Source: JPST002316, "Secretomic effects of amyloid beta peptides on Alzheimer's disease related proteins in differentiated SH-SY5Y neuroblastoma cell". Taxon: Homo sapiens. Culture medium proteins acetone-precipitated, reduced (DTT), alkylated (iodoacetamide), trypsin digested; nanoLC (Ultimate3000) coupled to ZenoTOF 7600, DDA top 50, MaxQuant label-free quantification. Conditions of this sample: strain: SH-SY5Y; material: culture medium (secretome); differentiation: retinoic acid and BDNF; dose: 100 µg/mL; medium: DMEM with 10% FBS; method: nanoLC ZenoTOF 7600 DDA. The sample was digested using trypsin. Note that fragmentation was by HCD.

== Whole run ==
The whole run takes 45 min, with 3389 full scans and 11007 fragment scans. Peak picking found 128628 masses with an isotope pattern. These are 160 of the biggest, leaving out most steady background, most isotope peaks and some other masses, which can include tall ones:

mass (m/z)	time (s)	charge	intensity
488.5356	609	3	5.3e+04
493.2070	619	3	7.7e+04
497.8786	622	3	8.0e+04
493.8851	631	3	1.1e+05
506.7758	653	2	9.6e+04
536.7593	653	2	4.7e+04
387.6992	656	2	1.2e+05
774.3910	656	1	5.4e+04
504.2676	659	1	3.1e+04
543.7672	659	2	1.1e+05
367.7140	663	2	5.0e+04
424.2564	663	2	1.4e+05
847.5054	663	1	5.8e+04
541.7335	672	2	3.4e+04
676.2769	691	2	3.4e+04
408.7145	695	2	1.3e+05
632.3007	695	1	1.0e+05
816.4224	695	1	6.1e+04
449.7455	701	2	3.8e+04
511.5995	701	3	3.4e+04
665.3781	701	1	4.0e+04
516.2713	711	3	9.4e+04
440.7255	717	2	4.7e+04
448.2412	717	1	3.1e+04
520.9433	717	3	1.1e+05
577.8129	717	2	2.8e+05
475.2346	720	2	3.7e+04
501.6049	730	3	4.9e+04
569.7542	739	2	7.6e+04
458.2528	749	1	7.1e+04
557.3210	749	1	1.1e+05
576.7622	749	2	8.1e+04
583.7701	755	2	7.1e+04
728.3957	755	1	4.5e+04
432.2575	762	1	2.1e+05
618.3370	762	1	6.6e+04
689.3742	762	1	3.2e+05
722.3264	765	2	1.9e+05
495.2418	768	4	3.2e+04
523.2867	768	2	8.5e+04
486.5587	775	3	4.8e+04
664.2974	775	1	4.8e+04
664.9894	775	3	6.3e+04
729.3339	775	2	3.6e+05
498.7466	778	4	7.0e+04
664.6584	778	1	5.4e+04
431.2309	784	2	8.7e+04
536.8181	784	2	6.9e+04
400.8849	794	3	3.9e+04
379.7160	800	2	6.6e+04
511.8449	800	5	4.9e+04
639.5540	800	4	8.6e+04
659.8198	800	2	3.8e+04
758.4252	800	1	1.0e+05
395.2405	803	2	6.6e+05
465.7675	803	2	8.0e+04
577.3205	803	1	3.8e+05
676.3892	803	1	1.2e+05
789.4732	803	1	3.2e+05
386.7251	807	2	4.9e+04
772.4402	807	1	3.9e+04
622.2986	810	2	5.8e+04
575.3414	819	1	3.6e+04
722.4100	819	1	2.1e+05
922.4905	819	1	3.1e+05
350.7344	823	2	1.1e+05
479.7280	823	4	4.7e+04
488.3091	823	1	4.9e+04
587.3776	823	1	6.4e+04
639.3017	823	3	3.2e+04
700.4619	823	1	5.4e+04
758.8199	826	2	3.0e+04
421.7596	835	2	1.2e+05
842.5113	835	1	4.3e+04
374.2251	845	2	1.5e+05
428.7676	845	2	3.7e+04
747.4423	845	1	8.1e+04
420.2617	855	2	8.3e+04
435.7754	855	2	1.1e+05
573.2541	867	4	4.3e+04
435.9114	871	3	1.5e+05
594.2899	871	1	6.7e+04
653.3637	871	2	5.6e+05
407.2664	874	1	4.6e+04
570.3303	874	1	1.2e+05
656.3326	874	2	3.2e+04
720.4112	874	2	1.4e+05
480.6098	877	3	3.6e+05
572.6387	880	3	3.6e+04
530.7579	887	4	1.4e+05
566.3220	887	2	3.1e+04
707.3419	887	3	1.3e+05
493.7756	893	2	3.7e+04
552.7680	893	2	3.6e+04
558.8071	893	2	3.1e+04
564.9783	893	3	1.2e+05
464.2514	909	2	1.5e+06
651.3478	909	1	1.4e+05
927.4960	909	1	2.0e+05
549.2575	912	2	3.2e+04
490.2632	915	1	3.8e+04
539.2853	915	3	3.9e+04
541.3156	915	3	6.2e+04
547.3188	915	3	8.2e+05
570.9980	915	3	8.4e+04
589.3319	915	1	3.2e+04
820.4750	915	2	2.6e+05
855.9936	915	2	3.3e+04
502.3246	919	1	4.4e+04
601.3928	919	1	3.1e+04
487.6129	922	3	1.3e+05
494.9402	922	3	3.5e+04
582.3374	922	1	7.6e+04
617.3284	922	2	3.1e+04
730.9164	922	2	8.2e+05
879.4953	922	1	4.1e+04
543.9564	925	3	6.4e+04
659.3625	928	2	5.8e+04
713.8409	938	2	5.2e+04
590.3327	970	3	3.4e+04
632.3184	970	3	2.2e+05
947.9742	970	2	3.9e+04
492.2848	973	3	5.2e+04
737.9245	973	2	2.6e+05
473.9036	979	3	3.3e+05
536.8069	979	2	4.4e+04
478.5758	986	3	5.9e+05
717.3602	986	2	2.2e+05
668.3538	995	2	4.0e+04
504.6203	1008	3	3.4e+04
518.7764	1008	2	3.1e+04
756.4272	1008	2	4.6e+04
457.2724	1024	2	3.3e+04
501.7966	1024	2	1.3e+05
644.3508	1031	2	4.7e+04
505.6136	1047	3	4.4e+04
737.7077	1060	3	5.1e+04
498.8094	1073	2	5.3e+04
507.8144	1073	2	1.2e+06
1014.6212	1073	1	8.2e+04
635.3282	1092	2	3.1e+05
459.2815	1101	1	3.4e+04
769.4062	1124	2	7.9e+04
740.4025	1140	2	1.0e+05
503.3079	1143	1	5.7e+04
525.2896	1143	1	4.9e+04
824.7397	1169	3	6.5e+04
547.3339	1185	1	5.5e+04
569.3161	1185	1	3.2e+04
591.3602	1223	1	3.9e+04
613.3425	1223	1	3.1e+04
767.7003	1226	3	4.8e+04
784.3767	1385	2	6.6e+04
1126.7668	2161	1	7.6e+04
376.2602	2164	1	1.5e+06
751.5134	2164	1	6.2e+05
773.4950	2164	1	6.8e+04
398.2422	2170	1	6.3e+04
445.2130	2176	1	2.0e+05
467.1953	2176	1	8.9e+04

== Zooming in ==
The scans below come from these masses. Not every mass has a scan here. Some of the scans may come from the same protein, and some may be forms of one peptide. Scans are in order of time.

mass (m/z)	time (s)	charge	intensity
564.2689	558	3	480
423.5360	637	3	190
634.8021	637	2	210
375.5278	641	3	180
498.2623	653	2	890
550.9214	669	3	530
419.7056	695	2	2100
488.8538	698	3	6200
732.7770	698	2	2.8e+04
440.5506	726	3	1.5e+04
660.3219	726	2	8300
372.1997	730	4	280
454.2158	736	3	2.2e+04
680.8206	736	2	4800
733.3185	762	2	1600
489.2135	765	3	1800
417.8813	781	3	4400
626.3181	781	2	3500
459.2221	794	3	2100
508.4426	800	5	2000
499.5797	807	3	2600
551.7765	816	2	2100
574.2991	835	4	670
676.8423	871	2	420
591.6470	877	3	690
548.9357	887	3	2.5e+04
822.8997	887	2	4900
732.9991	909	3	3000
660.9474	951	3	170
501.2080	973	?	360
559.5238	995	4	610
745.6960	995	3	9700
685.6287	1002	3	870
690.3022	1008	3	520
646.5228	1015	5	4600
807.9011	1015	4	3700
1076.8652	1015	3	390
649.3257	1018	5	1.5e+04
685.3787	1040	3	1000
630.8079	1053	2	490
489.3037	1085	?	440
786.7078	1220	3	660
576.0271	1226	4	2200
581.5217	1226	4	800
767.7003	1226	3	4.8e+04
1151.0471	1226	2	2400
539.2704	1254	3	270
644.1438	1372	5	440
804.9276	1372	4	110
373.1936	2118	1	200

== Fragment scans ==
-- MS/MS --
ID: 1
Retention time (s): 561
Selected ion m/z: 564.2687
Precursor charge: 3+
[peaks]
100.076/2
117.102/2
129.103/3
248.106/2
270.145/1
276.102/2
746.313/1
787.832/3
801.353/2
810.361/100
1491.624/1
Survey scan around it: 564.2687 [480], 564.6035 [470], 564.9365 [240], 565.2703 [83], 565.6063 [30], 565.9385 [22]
Marked peaks: no assignments
Ranking: not identified

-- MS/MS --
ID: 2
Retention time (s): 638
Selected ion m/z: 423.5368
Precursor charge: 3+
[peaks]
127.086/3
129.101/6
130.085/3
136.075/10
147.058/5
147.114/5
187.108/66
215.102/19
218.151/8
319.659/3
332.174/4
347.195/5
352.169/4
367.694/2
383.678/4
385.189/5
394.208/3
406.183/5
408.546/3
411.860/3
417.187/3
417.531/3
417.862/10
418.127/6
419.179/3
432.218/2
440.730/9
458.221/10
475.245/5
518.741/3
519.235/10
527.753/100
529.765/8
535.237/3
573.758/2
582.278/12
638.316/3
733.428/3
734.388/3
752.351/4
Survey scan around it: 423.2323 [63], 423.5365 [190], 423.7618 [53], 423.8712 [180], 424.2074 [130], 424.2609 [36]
Marked peaks: 129.10 -> y1-H2O | 130.09 -> y1-NH3 | 136.08 -> imm. Y | 147.11 -> y1 | 187.11 -> a2 | 215.10 -> b2 | 218.15 -> y2 | 319.66 -> y5 2+ | 347.20 -> y3 | 352.17 -> y8 3+ | 417.53 -> prec-H2O 3+ | 417.86 -> prec-NH3 3+ | 432.22 -> y7-NH3 2+ | 440.73 -> y7 2+ | 458.22 -> y4-NH3 | 475.25 -> y4 | 518.74 -> y8-H2O 2+ | 519.24 -> y8-NH3 2+ | 527.75 -> y8 2+ | 638.32 -> y5 | 752.35 -> y6
Ranking:
1. DVC[Propionamide]KNYQEAK, 0.90

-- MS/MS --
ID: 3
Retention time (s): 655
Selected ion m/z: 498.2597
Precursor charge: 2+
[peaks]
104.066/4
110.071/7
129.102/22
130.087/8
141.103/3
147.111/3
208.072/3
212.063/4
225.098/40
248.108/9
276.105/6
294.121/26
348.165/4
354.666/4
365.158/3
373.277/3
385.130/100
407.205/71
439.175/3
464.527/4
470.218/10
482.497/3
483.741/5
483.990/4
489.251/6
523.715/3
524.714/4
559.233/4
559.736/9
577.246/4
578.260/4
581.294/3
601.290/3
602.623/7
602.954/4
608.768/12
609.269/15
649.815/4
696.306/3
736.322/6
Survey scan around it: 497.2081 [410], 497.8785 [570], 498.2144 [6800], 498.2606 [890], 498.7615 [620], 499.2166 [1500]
Marked peaks: 110.07 -> imm. H | 129.10 -> y1-H2O | 130.09 -> y1-NH3 | 147.11 -> y1 | 225.10 -> b2 | 373.28 -> y3 | 489.25 -> prec-H2O 2+ | 736.32 -> b6
Ranking:
1. HSD[Carbamidomethyl]PELLK, 0.25
2. HSDPE[Carbamidomethyl]LLK, 0.10
3. something unlisted, 0.65

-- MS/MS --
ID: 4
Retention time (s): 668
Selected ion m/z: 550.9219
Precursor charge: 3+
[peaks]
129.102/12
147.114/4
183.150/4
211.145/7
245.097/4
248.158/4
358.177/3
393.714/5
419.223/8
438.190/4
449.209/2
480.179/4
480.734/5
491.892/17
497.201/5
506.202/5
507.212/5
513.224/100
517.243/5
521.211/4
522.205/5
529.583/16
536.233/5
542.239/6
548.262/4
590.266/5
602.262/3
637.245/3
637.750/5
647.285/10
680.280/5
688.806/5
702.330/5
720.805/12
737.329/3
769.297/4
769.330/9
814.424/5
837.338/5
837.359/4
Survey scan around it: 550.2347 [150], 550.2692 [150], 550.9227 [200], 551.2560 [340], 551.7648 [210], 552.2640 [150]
Marked peaks: no assignments
Ranking: no confident match

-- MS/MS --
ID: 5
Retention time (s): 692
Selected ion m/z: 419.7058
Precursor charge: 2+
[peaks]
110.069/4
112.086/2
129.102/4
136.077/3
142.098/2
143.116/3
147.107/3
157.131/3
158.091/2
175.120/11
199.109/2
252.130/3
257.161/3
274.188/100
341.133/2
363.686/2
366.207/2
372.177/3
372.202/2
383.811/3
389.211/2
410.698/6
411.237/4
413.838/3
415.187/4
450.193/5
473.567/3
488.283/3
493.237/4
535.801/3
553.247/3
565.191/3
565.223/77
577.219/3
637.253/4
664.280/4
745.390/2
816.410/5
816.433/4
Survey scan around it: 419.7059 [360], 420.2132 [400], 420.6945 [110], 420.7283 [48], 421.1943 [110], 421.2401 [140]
Marked peaks: no assignments
Ranking: unknown

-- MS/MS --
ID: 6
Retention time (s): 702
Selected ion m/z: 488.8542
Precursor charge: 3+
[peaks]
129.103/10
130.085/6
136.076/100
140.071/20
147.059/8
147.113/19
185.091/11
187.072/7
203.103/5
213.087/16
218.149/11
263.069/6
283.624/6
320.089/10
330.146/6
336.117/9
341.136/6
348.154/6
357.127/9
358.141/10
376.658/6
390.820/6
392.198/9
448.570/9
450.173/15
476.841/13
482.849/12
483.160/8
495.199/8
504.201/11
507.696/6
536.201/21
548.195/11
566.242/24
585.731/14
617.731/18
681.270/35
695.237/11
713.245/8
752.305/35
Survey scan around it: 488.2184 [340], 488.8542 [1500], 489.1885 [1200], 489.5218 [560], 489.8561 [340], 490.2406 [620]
Marked peaks: 129.10 -> y1-H2O | 130.09 -> y1-NH3 | 136.08 -> imm. Y | 147.11 -> y1 | 203.10 -> a2 | 213.09 -> b2-H2O | 218.15 -> y2 | 392.20 -> y3 | 482.85 -> prec-H2O 3+ | 504.20 -> y9-CH4SO 2+ | 507.70 -> y8 2+ | 536.20 -> y9 2+ | 585.73 -> y10-CH4SO 2+ | 617.73 -> y10 2+
Ranking:
1. ETYGEM[Oxidation]ADC[Carbamidomethyl]C[Propionamide]AK, 0.90

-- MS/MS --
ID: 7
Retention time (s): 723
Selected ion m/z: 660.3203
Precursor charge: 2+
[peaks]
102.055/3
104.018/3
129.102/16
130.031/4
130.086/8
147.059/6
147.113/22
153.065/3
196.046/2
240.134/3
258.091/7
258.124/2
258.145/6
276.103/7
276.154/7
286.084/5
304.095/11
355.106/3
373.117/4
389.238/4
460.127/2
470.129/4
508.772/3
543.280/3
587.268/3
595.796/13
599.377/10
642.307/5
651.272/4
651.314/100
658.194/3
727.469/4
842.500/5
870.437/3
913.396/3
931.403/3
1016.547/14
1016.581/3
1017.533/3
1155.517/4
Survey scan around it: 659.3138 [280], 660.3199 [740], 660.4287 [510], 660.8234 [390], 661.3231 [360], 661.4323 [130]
Marked peaks: 102.06 -> a1 | 129.10 -> y1-H2O | 130.09 -> y1-NH3 | 147.11 -> y1 | 258.15 -> y2-H2O | 276.10 -> a2 | 276.15 -> y2 | 286.08 -> b2-H2O | 304.10 -> b2 | 389.24 -> y3 | 508.77 -> y8 2+ | 587.27 -> b9 2+ | 595.80 -> y9 2+ | 599.38 -> y5 | 651.31 -> prec-H2O 2+ | 727.47 -> y6 | 913.40 -> b7-H2O | 931.40 -> b7 | 1016.55 -> y8 | 1155.52 -> b9-H2O
Ranking:
1. EC[Propionamide]C[Carbamidomethyl]EKPLLEK, 0.90

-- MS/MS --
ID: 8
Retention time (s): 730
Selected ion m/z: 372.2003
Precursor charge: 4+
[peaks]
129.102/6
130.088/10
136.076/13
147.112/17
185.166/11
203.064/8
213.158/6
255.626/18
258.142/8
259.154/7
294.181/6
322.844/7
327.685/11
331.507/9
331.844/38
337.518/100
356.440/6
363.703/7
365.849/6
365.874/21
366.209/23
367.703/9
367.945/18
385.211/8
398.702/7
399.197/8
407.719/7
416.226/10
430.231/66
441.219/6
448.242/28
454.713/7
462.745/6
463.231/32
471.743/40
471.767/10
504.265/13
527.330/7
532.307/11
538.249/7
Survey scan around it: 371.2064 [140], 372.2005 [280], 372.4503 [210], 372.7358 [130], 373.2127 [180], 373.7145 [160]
Marked peaks: no assignments
Ranking: none found

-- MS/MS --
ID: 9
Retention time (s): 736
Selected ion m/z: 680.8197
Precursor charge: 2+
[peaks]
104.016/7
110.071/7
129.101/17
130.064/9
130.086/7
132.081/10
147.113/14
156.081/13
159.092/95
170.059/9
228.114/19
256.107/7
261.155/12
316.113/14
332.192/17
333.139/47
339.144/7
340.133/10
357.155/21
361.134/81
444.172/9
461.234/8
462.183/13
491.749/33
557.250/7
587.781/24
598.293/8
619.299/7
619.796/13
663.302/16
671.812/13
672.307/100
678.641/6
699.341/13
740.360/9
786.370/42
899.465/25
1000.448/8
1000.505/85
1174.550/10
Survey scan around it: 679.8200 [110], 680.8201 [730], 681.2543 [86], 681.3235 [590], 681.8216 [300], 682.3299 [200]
Marked peaks: 110.07 -> imm. H | 129.10 -> y1-H2O | 130.09 -> y1-NH3 | 147.11 -> y1 | 159.09 -> imm. W | 261.16 -> y2 | 332.19 -> y3 | 333.14 -> a2 | 361.13 -> b2 | 444.17 -> b3-H2O | 461.23 -> y4 | 462.18 -> b3 | 491.75 -> y9-H2O 2+ | 557.25 -> b4-H2O | 587.78 -> y10 2+ | 598.29 -> y5 | 671.81 -> prec-H2O 2+ | 672.31 -> prec-NH3 2+ | 699.34 -> y6 | 786.37 -> y7 | 899.47 -> y8 | 1000.51 -> y9 | 1174.55 -> y10
Ranking:
1. WC[Propionamide]TISTHEANK, 0.90

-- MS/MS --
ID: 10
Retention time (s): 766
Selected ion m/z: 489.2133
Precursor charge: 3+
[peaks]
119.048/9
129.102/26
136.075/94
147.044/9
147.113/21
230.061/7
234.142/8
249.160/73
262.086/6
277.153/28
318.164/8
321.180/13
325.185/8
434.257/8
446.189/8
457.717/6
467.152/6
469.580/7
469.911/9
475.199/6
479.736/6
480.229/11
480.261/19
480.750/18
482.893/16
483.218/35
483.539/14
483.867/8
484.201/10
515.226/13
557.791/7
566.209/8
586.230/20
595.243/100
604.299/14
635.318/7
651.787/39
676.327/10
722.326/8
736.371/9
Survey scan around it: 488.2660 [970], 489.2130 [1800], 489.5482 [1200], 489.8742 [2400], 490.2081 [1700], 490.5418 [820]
Marked peaks: 129.10 -> y1-H2O | 136.08 -> imm. Y | 147.11 -> y1 | 234.14 -> y2 | 249.16 -> a2 | 277.15 -> b2 | 321.18 -> y3 | 434.26 -> y4 | 483.22 -> prec-H2O 3+ | 483.54 -> prec-NH3 3+ | 515.23 -> y9 2+ | 586.23 -> y10-H2O 2+ | 595.24 -> y10 2+ | 651.79 -> y11 2+
Ranking:
1. YIC[Carbamidomethyl]DNQDTISSK with a sodium ion in place of a proton (+21.982 Da) (unlocalised), 0.90

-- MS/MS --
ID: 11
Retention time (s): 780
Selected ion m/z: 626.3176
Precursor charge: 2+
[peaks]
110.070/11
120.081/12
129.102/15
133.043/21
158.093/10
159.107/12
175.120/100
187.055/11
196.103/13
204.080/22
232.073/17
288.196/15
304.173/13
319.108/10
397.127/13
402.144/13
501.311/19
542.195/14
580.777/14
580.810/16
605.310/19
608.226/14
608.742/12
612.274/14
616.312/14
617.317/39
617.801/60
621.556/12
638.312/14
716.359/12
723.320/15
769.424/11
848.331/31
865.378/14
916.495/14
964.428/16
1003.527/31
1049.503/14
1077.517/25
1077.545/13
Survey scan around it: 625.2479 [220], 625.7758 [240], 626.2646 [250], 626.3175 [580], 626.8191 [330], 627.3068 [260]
Marked peaks: 120.08 -> imm. F | 133.04 -> a1 | 158.09 -> y1-NH3 | 175.12 -> y1 | 204.08 -> a2 | 232.07 -> b2 | 319.11 -> b3 | 501.31 -> y4 | 617.32 -> prec-H2O 2+ | 617.80 -> prec-NH3 2+ | 769.42 -> y6-NH3 | 848.33 -> b7-NH3 | 865.38 -> b7 | 916.50 -> y7-NH3 | 964.43 -> b8 | 1003.53 -> y8-NH3 | 1077.52 -> b9
Ranking:
1. C[Carbamidomethyl]ASFRENVLR, 0.99

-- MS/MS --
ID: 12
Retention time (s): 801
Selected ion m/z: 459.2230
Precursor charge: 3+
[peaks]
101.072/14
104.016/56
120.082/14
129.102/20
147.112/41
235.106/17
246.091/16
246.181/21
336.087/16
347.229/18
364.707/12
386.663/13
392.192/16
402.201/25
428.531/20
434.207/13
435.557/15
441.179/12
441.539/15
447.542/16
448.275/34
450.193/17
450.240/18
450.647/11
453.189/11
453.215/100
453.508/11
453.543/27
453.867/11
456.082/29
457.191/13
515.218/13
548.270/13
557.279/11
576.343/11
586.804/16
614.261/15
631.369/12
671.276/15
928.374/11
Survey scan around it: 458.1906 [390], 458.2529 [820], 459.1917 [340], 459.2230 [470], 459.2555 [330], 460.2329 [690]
Marked peaks: 101.07 -> imm. Q | 120.08 -> imm. F | 129.10 -> y1-H2O | 147.11 -> y1 | 235.11 -> a2 | 246.18 -> y2 | 347.23 -> y3 | 448.28 -> y4 | 453.22 -> prec-H2O 3+ | 453.54 -> prec-NH3 3+ | 457.19 -> b3 | 515.22 -> b8 2+ | 548.27 -> y9-H2O 2+ | 557.28 -> y9 2+ | 576.34 -> y5 | 671.28 -> b5 | 928.37 -> b7
Ranking:
1. DFH[Carbamidomethyl]VDEQTTVK, 0.60
2. DFHVD[Carbamidomethyl]EQTTVK, 0.05
3. something unlisted, 0.35

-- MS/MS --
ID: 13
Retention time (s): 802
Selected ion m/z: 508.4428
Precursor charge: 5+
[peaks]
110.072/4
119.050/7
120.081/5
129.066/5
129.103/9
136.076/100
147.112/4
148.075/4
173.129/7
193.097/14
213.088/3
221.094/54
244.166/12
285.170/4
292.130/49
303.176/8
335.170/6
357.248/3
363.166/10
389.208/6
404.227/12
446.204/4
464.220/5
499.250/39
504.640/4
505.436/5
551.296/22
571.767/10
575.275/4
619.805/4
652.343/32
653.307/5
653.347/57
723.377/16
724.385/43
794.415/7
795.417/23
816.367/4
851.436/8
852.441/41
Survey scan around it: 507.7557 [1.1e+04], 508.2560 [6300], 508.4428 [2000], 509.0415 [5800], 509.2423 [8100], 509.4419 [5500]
Marked peaks: no assignments
Ranking: no confident match

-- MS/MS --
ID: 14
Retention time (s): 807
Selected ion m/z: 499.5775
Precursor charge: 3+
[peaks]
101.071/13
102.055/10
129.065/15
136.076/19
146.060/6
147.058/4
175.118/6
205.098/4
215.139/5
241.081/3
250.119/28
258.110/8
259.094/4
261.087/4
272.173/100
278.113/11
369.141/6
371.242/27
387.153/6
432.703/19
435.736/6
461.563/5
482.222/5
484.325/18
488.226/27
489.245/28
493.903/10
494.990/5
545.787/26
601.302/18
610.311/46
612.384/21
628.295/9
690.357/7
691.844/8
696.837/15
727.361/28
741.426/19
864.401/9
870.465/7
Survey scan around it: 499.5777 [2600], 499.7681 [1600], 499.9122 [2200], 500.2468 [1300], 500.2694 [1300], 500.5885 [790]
Marked peaks: 102.06 -> imm. E | 136.08 -> imm. Y | 250.12 -> a2 | 261.09 -> b2-NH3 | 278.11 -> b2 | 432.70 -> y7 2+ | 461.56 -> y11 3+ | 489.25 -> y8 2+ | 493.90 -> prec-NH3 3+ | 545.79 -> y9 2+ | 601.30 -> y10-H2O 2+ | 610.31 -> y10 2+ | 690.36 -> y6 | 691.84 -> y11 2+ | 864.40 -> b7
Ranking:
1. NYELLC[Propionamide]GDNTRK, 0.90

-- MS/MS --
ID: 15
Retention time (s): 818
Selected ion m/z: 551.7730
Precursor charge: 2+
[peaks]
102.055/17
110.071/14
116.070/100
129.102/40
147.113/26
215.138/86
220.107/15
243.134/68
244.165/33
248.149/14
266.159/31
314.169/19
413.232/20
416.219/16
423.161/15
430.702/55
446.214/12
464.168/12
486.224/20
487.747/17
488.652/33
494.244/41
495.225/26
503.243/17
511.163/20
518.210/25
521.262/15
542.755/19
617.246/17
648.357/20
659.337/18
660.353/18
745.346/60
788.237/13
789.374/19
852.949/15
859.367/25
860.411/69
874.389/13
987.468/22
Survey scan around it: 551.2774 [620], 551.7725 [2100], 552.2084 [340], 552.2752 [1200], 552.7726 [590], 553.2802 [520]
Marked peaks: 102.06 -> imm. E | 110.07 -> imm. H | 116.07 -> y1 | 215.14 -> a2 | 243.13 -> b2 | 244.17 -> y2 | 266.16 -> internal HK | 314.17 -> b3 | 413.23 -> internal FHK | 430.70 -> y7 2+ | 486.22 -> y8-H2O 2+ | 494.24 -> b8 2+ | 495.23 -> y8 2+ | 789.37 -> y6 | 859.37 -> b7 | 860.41 -> y7 | 987.47 -> b8
Ranking:
1. LEAC[Carbamidomethyl]TFHKP, 0.95

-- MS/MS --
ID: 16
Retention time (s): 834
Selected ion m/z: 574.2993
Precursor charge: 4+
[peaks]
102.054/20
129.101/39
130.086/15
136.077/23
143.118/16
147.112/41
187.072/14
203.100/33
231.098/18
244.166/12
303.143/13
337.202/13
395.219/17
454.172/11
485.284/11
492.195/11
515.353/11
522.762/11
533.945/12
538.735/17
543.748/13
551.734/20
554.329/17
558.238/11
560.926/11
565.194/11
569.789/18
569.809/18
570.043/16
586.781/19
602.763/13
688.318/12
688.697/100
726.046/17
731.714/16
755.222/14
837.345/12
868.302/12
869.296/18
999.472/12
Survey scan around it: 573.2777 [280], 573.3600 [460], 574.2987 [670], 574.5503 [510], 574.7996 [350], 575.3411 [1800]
Marked peaks: 102.05 -> imm. E | 130.09 -> y1-NH3 | 136.08 -> imm. Y | 147.11 -> y1 | 187.07 -> internal EG | 203.10 -> a2 | 231.10 -> b2 | 515.35 -> y5 | 569.79 -> prec-H2O 4+ | 570.04 -> prec-NH3 4+ | 688.32 -> b12 2+ | 688.70 -> y19 3+ | 731.71 -> y20 3+
Ranking:
1. TEGE[Methyl]SC[Carbamidomethyl]KNTPEKGYLAVAVVK, 0.10
2. TEGESC[Carbamidomethyl]KNTPE[Methyl]KGYLAVAVVK, 0.10
3. TEGESC[Carbamidomethyl]K[Methyl]NTPEKGYLAVAVVK, 0.05
4. TEGESC[Carbamidomethyl]KNTPEK[Methyl]GYLAVAVVK, 0.05
5. something unlisted, 0.70

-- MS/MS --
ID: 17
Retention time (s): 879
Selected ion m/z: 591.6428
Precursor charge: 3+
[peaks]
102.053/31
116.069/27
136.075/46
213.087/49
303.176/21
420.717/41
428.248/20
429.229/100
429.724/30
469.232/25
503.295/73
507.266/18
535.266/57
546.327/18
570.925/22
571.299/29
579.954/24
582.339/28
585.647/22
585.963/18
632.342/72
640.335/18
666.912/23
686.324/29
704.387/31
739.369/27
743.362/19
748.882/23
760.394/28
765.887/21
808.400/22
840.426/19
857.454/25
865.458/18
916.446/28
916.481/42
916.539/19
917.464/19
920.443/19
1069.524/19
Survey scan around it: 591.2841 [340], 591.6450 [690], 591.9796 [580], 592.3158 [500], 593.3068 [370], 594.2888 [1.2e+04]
Marked peaks: 102.05 -> imm. E | 136.08 -> imm. Y | 213.09 -> internal PD | 303.18 -> y2 | 420.72 -> y7-NH3 2+ | 428.25 -> internal K[Carbamidomethyl]EL | 429.23 -> y7 2+ | 503.30 -> y4 | 507.27 -> b8 2+ | 535.27 -> y9 2+ | 571.30 -> b9 2+ | 585.65 -> prec-H2O 3+ | 585.96 -> prec-NH3 3+ | 632.34 -> y5 | 704.39 -> b5 | 743.36 -> y6-NH3 | 748.88 -> y12 2+ | 760.39 -> y6 | 840.43 -> y7-NH3 | 857.45 -> y7 | 916.48 -> b7 | 1069.52 -> y9
Ranking:
1. LYK[Carbamidomethyl]ELPDPQESIQR, 0.45
2. LYKE[Carbamidomethyl]LPDPQESIQR, 0.25
3. something unlisted, 0.30

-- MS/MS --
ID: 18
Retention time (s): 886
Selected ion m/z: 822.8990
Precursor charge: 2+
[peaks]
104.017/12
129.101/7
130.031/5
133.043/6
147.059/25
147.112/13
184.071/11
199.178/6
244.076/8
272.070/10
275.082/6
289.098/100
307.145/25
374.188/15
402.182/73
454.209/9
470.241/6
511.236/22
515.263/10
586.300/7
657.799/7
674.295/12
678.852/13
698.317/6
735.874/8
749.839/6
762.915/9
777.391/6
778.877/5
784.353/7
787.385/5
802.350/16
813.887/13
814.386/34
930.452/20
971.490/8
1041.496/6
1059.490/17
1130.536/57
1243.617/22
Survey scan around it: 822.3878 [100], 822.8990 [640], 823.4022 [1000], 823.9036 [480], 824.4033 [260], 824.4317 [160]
Marked peaks: 129.10 -> y1-H2O | 133.04 -> imm. C(cam) | 147.06 -> a1 | 147.11 -> y1 | 272.07 -> b2-NH3 | 289.10 -> b2 | 307.15 -> y2 | 374.19 -> a3 | 402.18 -> b3 | 454.21 -> y3 | 511.24 -> y4 | 515.26 -> b4 | 586.30 -> b5 | 674.30 -> y5 | 678.85 -> y11 2+ | 698.32 -> b6-NH3 | 735.87 -> y12 2+ | 749.84 -> b12 2+ | 802.35 -> y6 | 813.89 -> prec-H2O 2+ | 814.39 -> prec-NH3 2+ | 930.45 -> y7 | 971.49 -> b8 | 1041.50 -> y8-H2O | 1059.49 -> y8 | 1130.54 -> y9 | 1243.62 -> y10
Ranking:
1. C[Propionamide]NLLAEKQYGFC[Carbamidomethyl]K, 0.90

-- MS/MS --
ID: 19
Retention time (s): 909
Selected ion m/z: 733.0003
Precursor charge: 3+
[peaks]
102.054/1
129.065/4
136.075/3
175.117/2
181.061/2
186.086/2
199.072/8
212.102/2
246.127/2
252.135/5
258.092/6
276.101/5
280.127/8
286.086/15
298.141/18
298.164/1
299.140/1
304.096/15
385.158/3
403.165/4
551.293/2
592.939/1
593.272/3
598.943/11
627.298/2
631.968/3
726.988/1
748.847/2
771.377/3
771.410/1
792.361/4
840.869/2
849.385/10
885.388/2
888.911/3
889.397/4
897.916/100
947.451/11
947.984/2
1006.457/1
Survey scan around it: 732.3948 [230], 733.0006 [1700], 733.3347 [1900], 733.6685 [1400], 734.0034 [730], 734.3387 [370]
Marked peaks: 102.05 -> a1 | 129.07 -> internal GA | 136.08 -> imm. Y | 175.12 -> y1 | 212.10 -> internal PN | 276.10 -> a2 | 286.09 -> b2-H2O | 304.10 -> b2 | 385.16 -> b3-H2O | 403.17 -> b3 | 551.29 -> y5 | 598.94 -> y15 3+ | 627.30 -> y10 2+ | 631.97 -> y16 3+ | 726.99 -> prec-H2O 3+ | 748.85 -> y12 2+ | 771.38 -> y7 | 792.36 -> y13 2+ | 840.87 -> y14-NH3 2+ | 849.39 -> y14 2+ | 888.91 -> y15-H2O 2+ | 889.40 -> y15-NH3 2+ | 897.92 -> y15 2+ | 947.45 -> y16 2+
Ranking:
1. EC[Propionamide]VPNSNERYYGYTGAFR, 0.75
2. something unlisted, 0.25

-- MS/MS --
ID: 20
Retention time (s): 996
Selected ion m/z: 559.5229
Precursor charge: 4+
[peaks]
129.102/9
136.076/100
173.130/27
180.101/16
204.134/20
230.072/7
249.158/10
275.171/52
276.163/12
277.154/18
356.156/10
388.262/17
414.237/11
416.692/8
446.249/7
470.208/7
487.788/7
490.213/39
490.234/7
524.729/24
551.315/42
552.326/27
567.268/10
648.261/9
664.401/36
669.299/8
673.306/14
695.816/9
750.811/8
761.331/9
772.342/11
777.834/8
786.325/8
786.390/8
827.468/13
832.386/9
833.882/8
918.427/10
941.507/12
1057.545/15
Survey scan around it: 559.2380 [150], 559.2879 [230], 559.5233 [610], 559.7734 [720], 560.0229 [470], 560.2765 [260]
Marked peaks: 129.10 -> y1-H2O | 136.08 -> imm. Y | 204.13 -> y2 | 249.16 -> internal YL-CO | 275.17 -> y3 | 276.16 -> y5 2+ | 277.15 -> internal YL | 388.26 -> y4 | 414.24 -> y7 2+ | 416.69 -> b8 2+ | 446.25 -> b4 | 490.21 -> b9 2+ | 524.73 -> b10-H2O 2+ | 551.32 -> y5 | 664.40 -> y6 | 777.83 -> b15-NH3 2+ | 786.33 -> b15 2+ | 827.47 -> y7 | 832.39 -> b8 | 833.88 -> b16-H2O 2+ | 941.51 -> y9
Ranking:
1. IM[Oxidation]KGEADAM[Oxidation]SLDGGYLYIAGK, 0.99

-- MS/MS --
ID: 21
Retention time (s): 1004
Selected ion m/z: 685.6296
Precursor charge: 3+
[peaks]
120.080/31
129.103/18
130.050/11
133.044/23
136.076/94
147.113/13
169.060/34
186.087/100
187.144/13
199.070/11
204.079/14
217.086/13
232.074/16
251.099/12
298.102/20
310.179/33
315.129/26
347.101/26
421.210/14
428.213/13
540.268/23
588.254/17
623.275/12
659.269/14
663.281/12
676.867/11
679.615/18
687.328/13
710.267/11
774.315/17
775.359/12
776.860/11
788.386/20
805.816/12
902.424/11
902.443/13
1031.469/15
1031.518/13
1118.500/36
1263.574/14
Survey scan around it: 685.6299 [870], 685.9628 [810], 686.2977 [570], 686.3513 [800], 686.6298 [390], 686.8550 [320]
Marked peaks: 120.08 -> imm. F | 129.10 -> y1-H2O | 133.04 -> imm. C(cam) | 136.08 -> imm. Y | 147.11 -> y1 | 169.06 -> b2-NH3 | 186.09 -> b2 | 204.08 -> internal C[Carbamidomethyl]A-CO | 232.07 -> internal C[Carbamidomethyl]A | 298.10 -> b3-NH3 | 310.18 -> y2 | 315.13 -> b3 | 347.10 -> internal C[Carbamidomethyl]AD | 421.21 -> y3-H2O | 428.21 -> b4 | 540.27 -> y4 | 588.25 -> b5 | 659.27 -> b6 | 679.62 -> prec-H2O 3+ | 687.33 -> y5 | 774.32 -> b7 | 788.39 -> y6 | 805.82 -> y13-NH3 2+ | 902.42 -> y7 | 1031.47 -> y8 | 1118.50 -> y9 | 1263.57 -> y10-H2O
Ranking:
1. GQELC[Carbamidomethyl]ADYSENTFTEYK, 0.99

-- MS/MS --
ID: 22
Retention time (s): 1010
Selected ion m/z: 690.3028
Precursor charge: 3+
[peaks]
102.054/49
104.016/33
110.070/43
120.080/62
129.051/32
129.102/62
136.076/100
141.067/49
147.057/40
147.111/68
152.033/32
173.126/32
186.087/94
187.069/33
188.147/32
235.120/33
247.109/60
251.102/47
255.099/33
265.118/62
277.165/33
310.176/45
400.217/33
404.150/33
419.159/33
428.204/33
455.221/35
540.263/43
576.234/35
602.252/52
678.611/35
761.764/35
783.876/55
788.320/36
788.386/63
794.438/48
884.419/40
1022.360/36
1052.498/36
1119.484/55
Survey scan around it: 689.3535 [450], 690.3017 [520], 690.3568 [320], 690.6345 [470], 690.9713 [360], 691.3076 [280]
Marked peaks: 102.05 -> imm. E | 120.08 -> imm. F | 129.10 -> y1-H2O | 136.08 -> imm. Y | 147.11 -> y1 | 186.09 -> b2 | 310.18 -> y2 | 400.22 -> a4 | 428.20 -> b4 | 540.26 -> y4 | 602.25 -> b5 | 788.32 -> b7 | 788.39 -> y6 | 884.42 -> y7-H2O
Ranking:
1. GQELC[Propionamide]ADYSENTFTEYK, 0.40
2. something unlisted, 0.60

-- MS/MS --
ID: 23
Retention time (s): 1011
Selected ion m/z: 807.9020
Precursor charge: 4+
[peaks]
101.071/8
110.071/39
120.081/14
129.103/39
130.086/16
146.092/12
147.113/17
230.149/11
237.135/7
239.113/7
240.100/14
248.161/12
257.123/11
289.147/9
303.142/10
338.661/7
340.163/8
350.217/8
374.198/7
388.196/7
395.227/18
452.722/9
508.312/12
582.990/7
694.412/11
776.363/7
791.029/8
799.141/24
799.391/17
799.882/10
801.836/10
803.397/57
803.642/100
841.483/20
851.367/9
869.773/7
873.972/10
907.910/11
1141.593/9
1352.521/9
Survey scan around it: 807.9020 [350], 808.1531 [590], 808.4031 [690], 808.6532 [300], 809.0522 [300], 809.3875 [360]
Marked peaks: 101.07 -> a1 | 110.07 -> imm. H | 120.08 -> imm. F | 129.10 -> y1-H2O | 130.09 -> y1-NH3 | 147.11 -> y1 | 230.15 -> y2-H2O | 237.14 -> internal HV | 239.11 -> b2-H2O | 240.10 -> b2-NH3 | 248.16 -> y2 | 257.12 -> b2 | 303.14 -> b5-H2O 2+ | 338.66 -> b6-H2O 2+ | 340.16 -> b3-H2O | 350.22 -> internal IHV | 388.20 -> b7-H2O 2+ | 395.23 -> y3 | 452.72 -> b8-H2O 2+ | 508.31 -> y4 | 582.99 -> y15 3+ | 694.41 -> y6 | 776.36 -> b7-NH3 | 801.84 -> b14-NH3 2+ | 803.40 -> prec-H2O 4+ | 803.64 -> prec-NH3 4+ | 841.48 -> y7 | 851.37 -> b15-NH3 2+ | 873.97 -> y15 2+ | 907.91 -> b16-NH3 2+ | 1141.59 -> y10 | 1352.52 -> b12-NH3
Ranking:
1. QQTQHAVEGDC[Carbamidomethyl]DIHVLKQDGQFSVLFTK, 0.90

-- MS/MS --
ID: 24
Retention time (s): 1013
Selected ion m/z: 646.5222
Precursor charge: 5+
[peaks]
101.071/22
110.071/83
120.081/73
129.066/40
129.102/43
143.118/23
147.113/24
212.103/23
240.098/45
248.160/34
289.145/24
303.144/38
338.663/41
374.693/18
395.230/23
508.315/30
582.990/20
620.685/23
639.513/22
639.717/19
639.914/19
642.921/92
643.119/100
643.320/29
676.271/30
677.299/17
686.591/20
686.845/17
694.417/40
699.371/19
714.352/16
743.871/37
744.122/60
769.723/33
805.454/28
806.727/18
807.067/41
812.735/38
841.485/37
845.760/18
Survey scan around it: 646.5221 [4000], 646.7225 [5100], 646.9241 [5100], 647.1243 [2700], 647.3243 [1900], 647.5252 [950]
The same neutral mass as scan 23, at another charge and at about the same time. Shared peaks include that scan's y1, y2, y3, y4, y6, y7 and y15 3+.
Marked peaks: 101.07 -> a1 | 110.07 -> imm. H | 120.08 -> imm. F | 129.10 -> y1-H2O | 147.11 -> y1 | 240.10 -> b2-NH3 | 248.16 -> y2 | 303.14 -> b5-H2O 2+ | 338.66 -> b6-H2O 2+ | 395.23 -> y3 | 508.32 -> y4 | 582.99 -> y15 3+ | 620.69 -> y16 3+ | 642.92 -> prec-H2O 5+ | 643.12 -> prec-NH3 5+ | 643.32 -> prec-NH3 5+ isotope | 676.27 -> b12-H2O 2+ | 677.30 -> b6-NH3 | 694.42 -> y6 | 699.37 -> y12 2+ | 769.72 -> y20 3+ | 805.45 -> y14 2+ | 812.74 -> y21 3+ | 841.49 -> y7 | 845.76 -> y22 3+
Ranking:
1. QQTQHAVEGDC[Carbamidomethyl]DIHVLKQDGQFSVLFTK, 0.90

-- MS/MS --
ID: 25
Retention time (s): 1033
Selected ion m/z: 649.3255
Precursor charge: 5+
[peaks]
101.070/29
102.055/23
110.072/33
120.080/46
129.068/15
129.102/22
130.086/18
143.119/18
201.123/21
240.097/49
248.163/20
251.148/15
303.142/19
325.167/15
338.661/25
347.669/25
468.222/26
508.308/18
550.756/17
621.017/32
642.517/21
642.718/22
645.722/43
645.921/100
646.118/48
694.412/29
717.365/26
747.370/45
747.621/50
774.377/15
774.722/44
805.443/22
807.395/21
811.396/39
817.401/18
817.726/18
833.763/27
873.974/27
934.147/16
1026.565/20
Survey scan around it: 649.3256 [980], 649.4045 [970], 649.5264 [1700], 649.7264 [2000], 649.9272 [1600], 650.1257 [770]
Marked peaks: no assignments
Ranking: no peptide assigned

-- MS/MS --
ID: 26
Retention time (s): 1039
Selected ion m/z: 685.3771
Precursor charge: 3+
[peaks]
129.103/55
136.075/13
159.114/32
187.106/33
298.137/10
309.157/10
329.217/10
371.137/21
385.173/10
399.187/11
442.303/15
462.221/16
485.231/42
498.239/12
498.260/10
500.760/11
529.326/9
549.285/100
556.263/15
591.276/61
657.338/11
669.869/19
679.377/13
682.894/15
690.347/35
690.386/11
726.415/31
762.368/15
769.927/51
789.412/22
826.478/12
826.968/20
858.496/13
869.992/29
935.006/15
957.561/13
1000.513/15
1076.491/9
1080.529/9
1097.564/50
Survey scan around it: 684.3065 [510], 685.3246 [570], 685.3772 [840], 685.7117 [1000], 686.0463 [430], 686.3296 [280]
Marked peaks: 159.11 -> a2 | 187.11 -> b2 | 298.14 -> b3-H2O | 309.16 -> internal PPN | 329.22 -> internal SLK | 385.17 -> b4-H2O | 442.30 -> internal LSLK | 498.26 -> b5-H2O | 500.76 -> y9 2+ | 549.29 -> y10 2+ | 591.28 -> y5 | 669.87 -> y12 2+ | 679.38 -> prec-H2O 3+ | 682.89 -> b13 2+ | 690.35 -> y6 | 726.42 -> y13 2+ | 769.93 -> y14 2+ | 789.41 -> y7 | 826.48 -> y15 2+ | 869.99 -> y16 2+ | 957.56 -> b9 | 1000.51 -> y9 | 1080.53 -> y10-NH3 | 1097.56 -> y10
Ranking:
1. VSESLSLKLPPNVVEESAR, 0.99

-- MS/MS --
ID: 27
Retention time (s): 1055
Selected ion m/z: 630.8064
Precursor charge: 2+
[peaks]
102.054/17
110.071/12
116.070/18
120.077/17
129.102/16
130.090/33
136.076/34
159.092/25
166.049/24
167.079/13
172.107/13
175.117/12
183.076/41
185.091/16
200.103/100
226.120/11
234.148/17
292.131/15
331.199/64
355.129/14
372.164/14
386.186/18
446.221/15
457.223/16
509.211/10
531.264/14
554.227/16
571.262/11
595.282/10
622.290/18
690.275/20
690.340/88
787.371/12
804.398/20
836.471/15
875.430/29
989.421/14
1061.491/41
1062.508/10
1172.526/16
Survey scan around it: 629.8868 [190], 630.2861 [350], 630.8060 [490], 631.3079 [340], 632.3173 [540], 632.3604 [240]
Marked peaks: 129.10 -> y1-H2O | 159.09 -> imm. W | 172.11 -> a2 | 183.08 -> b2-NH3 | 185.09 -> internal PS | 200.10 -> b2 | 234.15 -> y2 | 331.20 -> y3 | 386.19 -> b3 | 446.22 -> y4 | 457.22 -> b4 | 531.26 -> y9 2+ | 554.23 -> b5-NH3 | 571.26 -> b5 | 595.28 -> y10 2+ | 622.29 -> prec-NH3 2+ | 690.34 -> y6 | 787.37 -> y7-NH3 | 804.40 -> y7 | 875.43 -> y8 | 1061.49 -> y9 | 1172.53 -> y10-NH3
Ranking:
1. AQWANPFDPSK, 0.99

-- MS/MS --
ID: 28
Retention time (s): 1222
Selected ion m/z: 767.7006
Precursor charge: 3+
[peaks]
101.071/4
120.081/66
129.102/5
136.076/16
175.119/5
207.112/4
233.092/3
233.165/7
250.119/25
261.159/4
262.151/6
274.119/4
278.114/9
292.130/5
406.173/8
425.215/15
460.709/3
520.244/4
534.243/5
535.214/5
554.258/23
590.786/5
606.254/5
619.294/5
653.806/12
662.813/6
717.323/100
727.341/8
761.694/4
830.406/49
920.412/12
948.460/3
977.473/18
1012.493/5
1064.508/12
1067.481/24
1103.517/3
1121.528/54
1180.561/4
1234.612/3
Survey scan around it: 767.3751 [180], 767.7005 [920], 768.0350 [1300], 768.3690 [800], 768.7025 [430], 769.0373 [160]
Marked peaks: 101.07 -> imm. Q | 120.08 -> imm. F | 136.08 -> imm. Y | 175.12 -> y1 | 233.17 -> internal FL-CO | 250.12 -> a2 | 261.16 -> internal FL | 262.15 -> y2 | 278.11 -> b2 | 292.13 -> internal YQ | 406.17 -> b3 | 425.22 -> y3 | 460.71 -> b8 2+ | 534.24 -> b9 2+ | 535.21 -> b4 | 554.26 -> y4 | 590.79 -> b10 2+ | 606.25 -> b5 | 619.29 -> b11 2+ | 653.81 -> b12-H2O 2+ | 662.81 -> b12 2+ | 717.32 -> y5 | 727.34 -> b13-H2O 2+ | 761.69 -> prec-H2O 3+ | 830.41 -> y6 | 920.41 -> b8 | 948.46 -> y16 2+ | 977.47 -> y7 | 1012.49 -> y17 2+ | 1064.51 -> y8 | 1067.48 -> b9 | 1103.52 -> y9-H2O | 1121.53 -> y9 | 1180.56 -> b10 | 1234.61 -> y10
Ranking:
1. NYQEAKDAFLGSFLYEYSR, 0.99

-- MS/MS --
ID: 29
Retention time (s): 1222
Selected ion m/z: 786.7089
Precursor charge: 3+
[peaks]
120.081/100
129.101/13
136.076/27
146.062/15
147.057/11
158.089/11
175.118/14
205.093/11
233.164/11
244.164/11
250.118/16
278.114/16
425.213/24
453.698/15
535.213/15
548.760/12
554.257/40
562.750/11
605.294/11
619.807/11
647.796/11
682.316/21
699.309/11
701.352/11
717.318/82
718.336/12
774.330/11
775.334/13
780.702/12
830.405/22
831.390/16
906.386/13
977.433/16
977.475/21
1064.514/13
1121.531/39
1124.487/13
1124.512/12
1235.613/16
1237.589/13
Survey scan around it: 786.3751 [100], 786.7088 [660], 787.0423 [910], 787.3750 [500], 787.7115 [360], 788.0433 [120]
Marked peaks: 120.08 -> imm. F | 136.08 -> imm. Y | 175.12 -> y1 | 250.12 -> a2 | 278.11 -> b2 | 425.21 -> y3 | 453.70 -> b7 2+ | 535.21 -> b4 | 554.26 -> y4 | 562.75 -> b9 2+ | 647.80 -> b11 2+ | 682.32 -> b12-H2O 2+ | 699.31 -> y5-H2O | 717.32 -> y5 | 718.34 -> y12-NH3 2+ | 774.33 -> b6-NH3 | 780.70 -> prec-H2O 3+ | 830.41 -> y6 | 906.39 -> b7 | 977.43 -> b8 | 977.48 -> y7 | 1064.51 -> y8 | 1121.53 -> y9 | 1124.51 -> b9 | 1237.59 -> b10
Ranking:
1. NYQEAK[Carbamidomethyl]DAFLGSFLYEYSR, 0.45
2. NYQEAKD[Carbamidomethyl]AFLGSFLYEYSR, 0.25
3. something unlisted, 0.30

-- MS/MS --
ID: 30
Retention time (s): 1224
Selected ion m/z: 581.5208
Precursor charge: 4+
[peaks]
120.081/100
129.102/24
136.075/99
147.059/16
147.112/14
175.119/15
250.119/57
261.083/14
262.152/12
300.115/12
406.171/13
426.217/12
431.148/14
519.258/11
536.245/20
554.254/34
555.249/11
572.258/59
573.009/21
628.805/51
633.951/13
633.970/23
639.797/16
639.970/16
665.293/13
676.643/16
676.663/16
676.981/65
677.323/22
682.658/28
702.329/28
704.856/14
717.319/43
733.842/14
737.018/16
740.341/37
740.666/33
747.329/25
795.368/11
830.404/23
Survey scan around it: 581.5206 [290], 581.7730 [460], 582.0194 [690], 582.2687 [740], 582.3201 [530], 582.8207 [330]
Marked peaks: no assignments
Ranking: no reliable match

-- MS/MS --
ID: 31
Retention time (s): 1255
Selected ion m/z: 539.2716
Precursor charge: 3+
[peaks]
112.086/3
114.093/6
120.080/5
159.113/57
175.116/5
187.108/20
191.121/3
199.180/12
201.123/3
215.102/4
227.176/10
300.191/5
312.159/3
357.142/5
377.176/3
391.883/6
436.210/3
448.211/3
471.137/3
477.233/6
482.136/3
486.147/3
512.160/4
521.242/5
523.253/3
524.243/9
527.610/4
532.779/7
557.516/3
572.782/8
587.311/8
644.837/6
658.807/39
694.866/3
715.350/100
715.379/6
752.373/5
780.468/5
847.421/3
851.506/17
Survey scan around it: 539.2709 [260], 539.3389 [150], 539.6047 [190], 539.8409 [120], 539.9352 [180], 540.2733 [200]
Marked peaks: 112.09 -> imm. R-NH3 | 120.08 -> imm. F | 159.11 -> a2 | 175.12 -> y1 | 187.11 -> b2 | 215.10 -> internal DV | 300.19 -> b3 | 312.16 -> y5 2+ | 377.18 -> y3 | 477.23 -> y13 3+ | 523.25 -> y9 2+ | 524.24 -> y4 | 572.78 -> y10 2+ | 658.81 -> y12 2+ | 715.35 -> y13 2+
Ranking:
1. SVLGDVGITEVFSDR with a sodium ion in place of a proton (+21.982 Da); the site is not settled, 0.90

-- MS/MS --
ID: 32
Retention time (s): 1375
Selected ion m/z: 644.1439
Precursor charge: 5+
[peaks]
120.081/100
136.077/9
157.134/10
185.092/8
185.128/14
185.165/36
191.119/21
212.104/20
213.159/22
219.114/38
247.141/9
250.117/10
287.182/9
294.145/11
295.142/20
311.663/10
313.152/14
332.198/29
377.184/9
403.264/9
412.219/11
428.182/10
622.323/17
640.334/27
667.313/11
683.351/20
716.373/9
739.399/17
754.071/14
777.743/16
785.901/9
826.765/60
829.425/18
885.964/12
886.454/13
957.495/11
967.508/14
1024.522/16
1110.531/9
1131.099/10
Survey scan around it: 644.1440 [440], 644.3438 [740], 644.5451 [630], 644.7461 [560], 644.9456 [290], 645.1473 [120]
Marked peaks: 120.08 -> imm. F | 136.08 -> imm. Y | 157.13 -> internal AL-CO | 185.13 -> internal AL | 185.17 -> a2 | 191.12 -> internal FA-CO | 212.10 -> internal PN | 213.16 -> b2 | 219.11 -> internal FA | 294.15 -> y2 | 295.14 -> internal PNT-H2O | 313.15 -> internal PNT | 332.20 -> internal FAL | 377.18 -> internal VNY | 412.22 -> internal PNTV | 622.32 -> b6-H2O | 640.33 -> b6 | 667.31 -> y5 | 683.35 -> y16 3+ | 716.37 -> y17 3+ | 739.40 -> b7 | 754.07 -> y18 3+ | 777.74 -> y19 3+ | 785.90 -> y12 2+ | 826.77 -> y20 3+ | 829.43 -> y13 2+ | 885.96 -> y14 2+ | 886.45 -> b8 | 957.50 -> b9 | 967.51 -> y15 2+ | 1024.52 -> y16 2+ | 1110.53 -> y8
Ranking:
1. VLDPNTVFALVNYISFKGKWEKPFEM[Oxidation]K, 0.99

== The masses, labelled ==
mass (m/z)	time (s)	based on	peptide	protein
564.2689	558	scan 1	unknown	-
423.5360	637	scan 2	DVC[Propionamide]KNYQEAK	-
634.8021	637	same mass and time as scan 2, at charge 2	DVC[Propionamide]KNYQEAK	-
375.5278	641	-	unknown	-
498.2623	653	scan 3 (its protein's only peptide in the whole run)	HSD[Carbamidomethyl]PELLK (only a guess)	PRIM2, if the peptide is right (rests on one peptide)
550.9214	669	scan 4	unknown	-
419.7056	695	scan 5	unknown	-
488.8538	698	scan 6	ETYGEM[Oxidation]ADC[Carbamidomethyl]C[Propionamide]AK	ALB
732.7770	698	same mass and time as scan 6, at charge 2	ETYGEM[Oxidation]ADC[Carbamidomethyl]C[Propionamide]AK	ALB
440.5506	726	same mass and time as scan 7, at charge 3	EC[Propionamide]C[Carbamidomethyl]EKPLLEK	ALB
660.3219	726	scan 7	EC[Propionamide]C[Carbamidomethyl]EKPLLEK	ALB
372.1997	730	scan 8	unknown	-
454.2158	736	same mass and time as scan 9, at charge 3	WC[Propionamide]TISTHEANK	-
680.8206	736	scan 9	WC[Propionamide]TISTHEANK	-
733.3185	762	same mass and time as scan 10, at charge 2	YIC[Carbamidomethyl]DNQDTISSK, carrying a sodium ion in place of a proton (+21.982 Da) at an undetermined site	-
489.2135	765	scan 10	YIC[Carbamidomethyl]DNQDTISSK and a sodium ion in place of a proton (+21.982 Da), position not fixed by the fragments	-
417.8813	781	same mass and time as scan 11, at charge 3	C[Carbamidomethyl]ASFRENVLR	-
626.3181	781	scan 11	C[Carbamidomethyl]ASFRENVLR	-
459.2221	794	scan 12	DFH[Carbamidomethyl]VDEQTTVK (uncertain)	-
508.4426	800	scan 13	unknown	-
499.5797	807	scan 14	NYELLC[Propionamide]GDNTRK	-
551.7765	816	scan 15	LEAC[Carbamidomethyl]TFHKP	-
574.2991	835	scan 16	TEGE[Methyl]SC[Carbamidomethyl]KNTPEKGYLAVAVVK (only a guess)	-
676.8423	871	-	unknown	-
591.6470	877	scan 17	LYK[Carbamidomethyl]ELPDPQESIQR (only a guess)	-
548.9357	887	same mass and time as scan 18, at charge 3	C[Propionamide]NLLAEKQYGFC[Carbamidomethyl]K	-
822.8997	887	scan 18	C[Propionamide]NLLAEKQYGFC[Carbamidomethyl]K	-
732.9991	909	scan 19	EC[Propionamide]VPNSNERYYGYTGAFR (uncertain)	-
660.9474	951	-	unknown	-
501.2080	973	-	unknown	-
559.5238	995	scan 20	IM[Oxidation]KGEADAM[Oxidation]SLDGGYLYIAGK	-
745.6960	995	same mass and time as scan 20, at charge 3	IM[Oxidation]KGEADAM[Oxidation]SLDGGYLYIAGK	-
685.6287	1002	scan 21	GQELC[Carbamidomethyl]ADYSENTFTEYK	-
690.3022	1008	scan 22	GQELC[Propionamide]ADYSENTFTEYK (only a guess)	-
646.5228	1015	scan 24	QQTQHAVEGDC[Carbamidomethyl]DIHVLKQDGQFSVLFTK	-
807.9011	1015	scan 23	QQTQHAVEGDC[Carbamidomethyl]DIHVLKQDGQFSVLFTK	-
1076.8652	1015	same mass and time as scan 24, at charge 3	QQTQHAVEGDC[Carbamidomethyl]DIHVLKQDGQFSVLFTK	-
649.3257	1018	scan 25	unknown	-
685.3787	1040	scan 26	VSESLSLKLPPNVVEESAR	-
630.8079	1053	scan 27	AQWANPFDPSK	-
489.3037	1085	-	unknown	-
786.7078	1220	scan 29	NYQEAK[Carbamidomethyl]DAFLGSFLYEYSR (only a guess)	-
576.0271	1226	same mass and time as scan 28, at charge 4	NYQEAKDAFLGSFLYEYSR	-
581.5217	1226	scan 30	unknown	-
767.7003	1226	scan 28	NYQEAKDAFLGSFLYEYSR	-
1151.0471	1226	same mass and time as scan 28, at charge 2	NYQEAKDAFLGSFLYEYSR	-
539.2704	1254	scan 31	SVLGDVGITEVFSDR plus a sodium ion in place of a proton (+21.982 Da), site not determined	-
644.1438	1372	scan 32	VLDPNTVFALVNYISFKGKWEKPFEM[Oxidation]K	-
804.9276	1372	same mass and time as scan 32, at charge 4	VLDPNTVFALVNYISFKGKWEKPFEM[Oxidation]K	-
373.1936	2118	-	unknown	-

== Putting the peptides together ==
- Scans 6 and 7: 2 peptides of Albumin (ALB, P02768). These scans cover residues 106-117 and 301-310 of its 609 residues.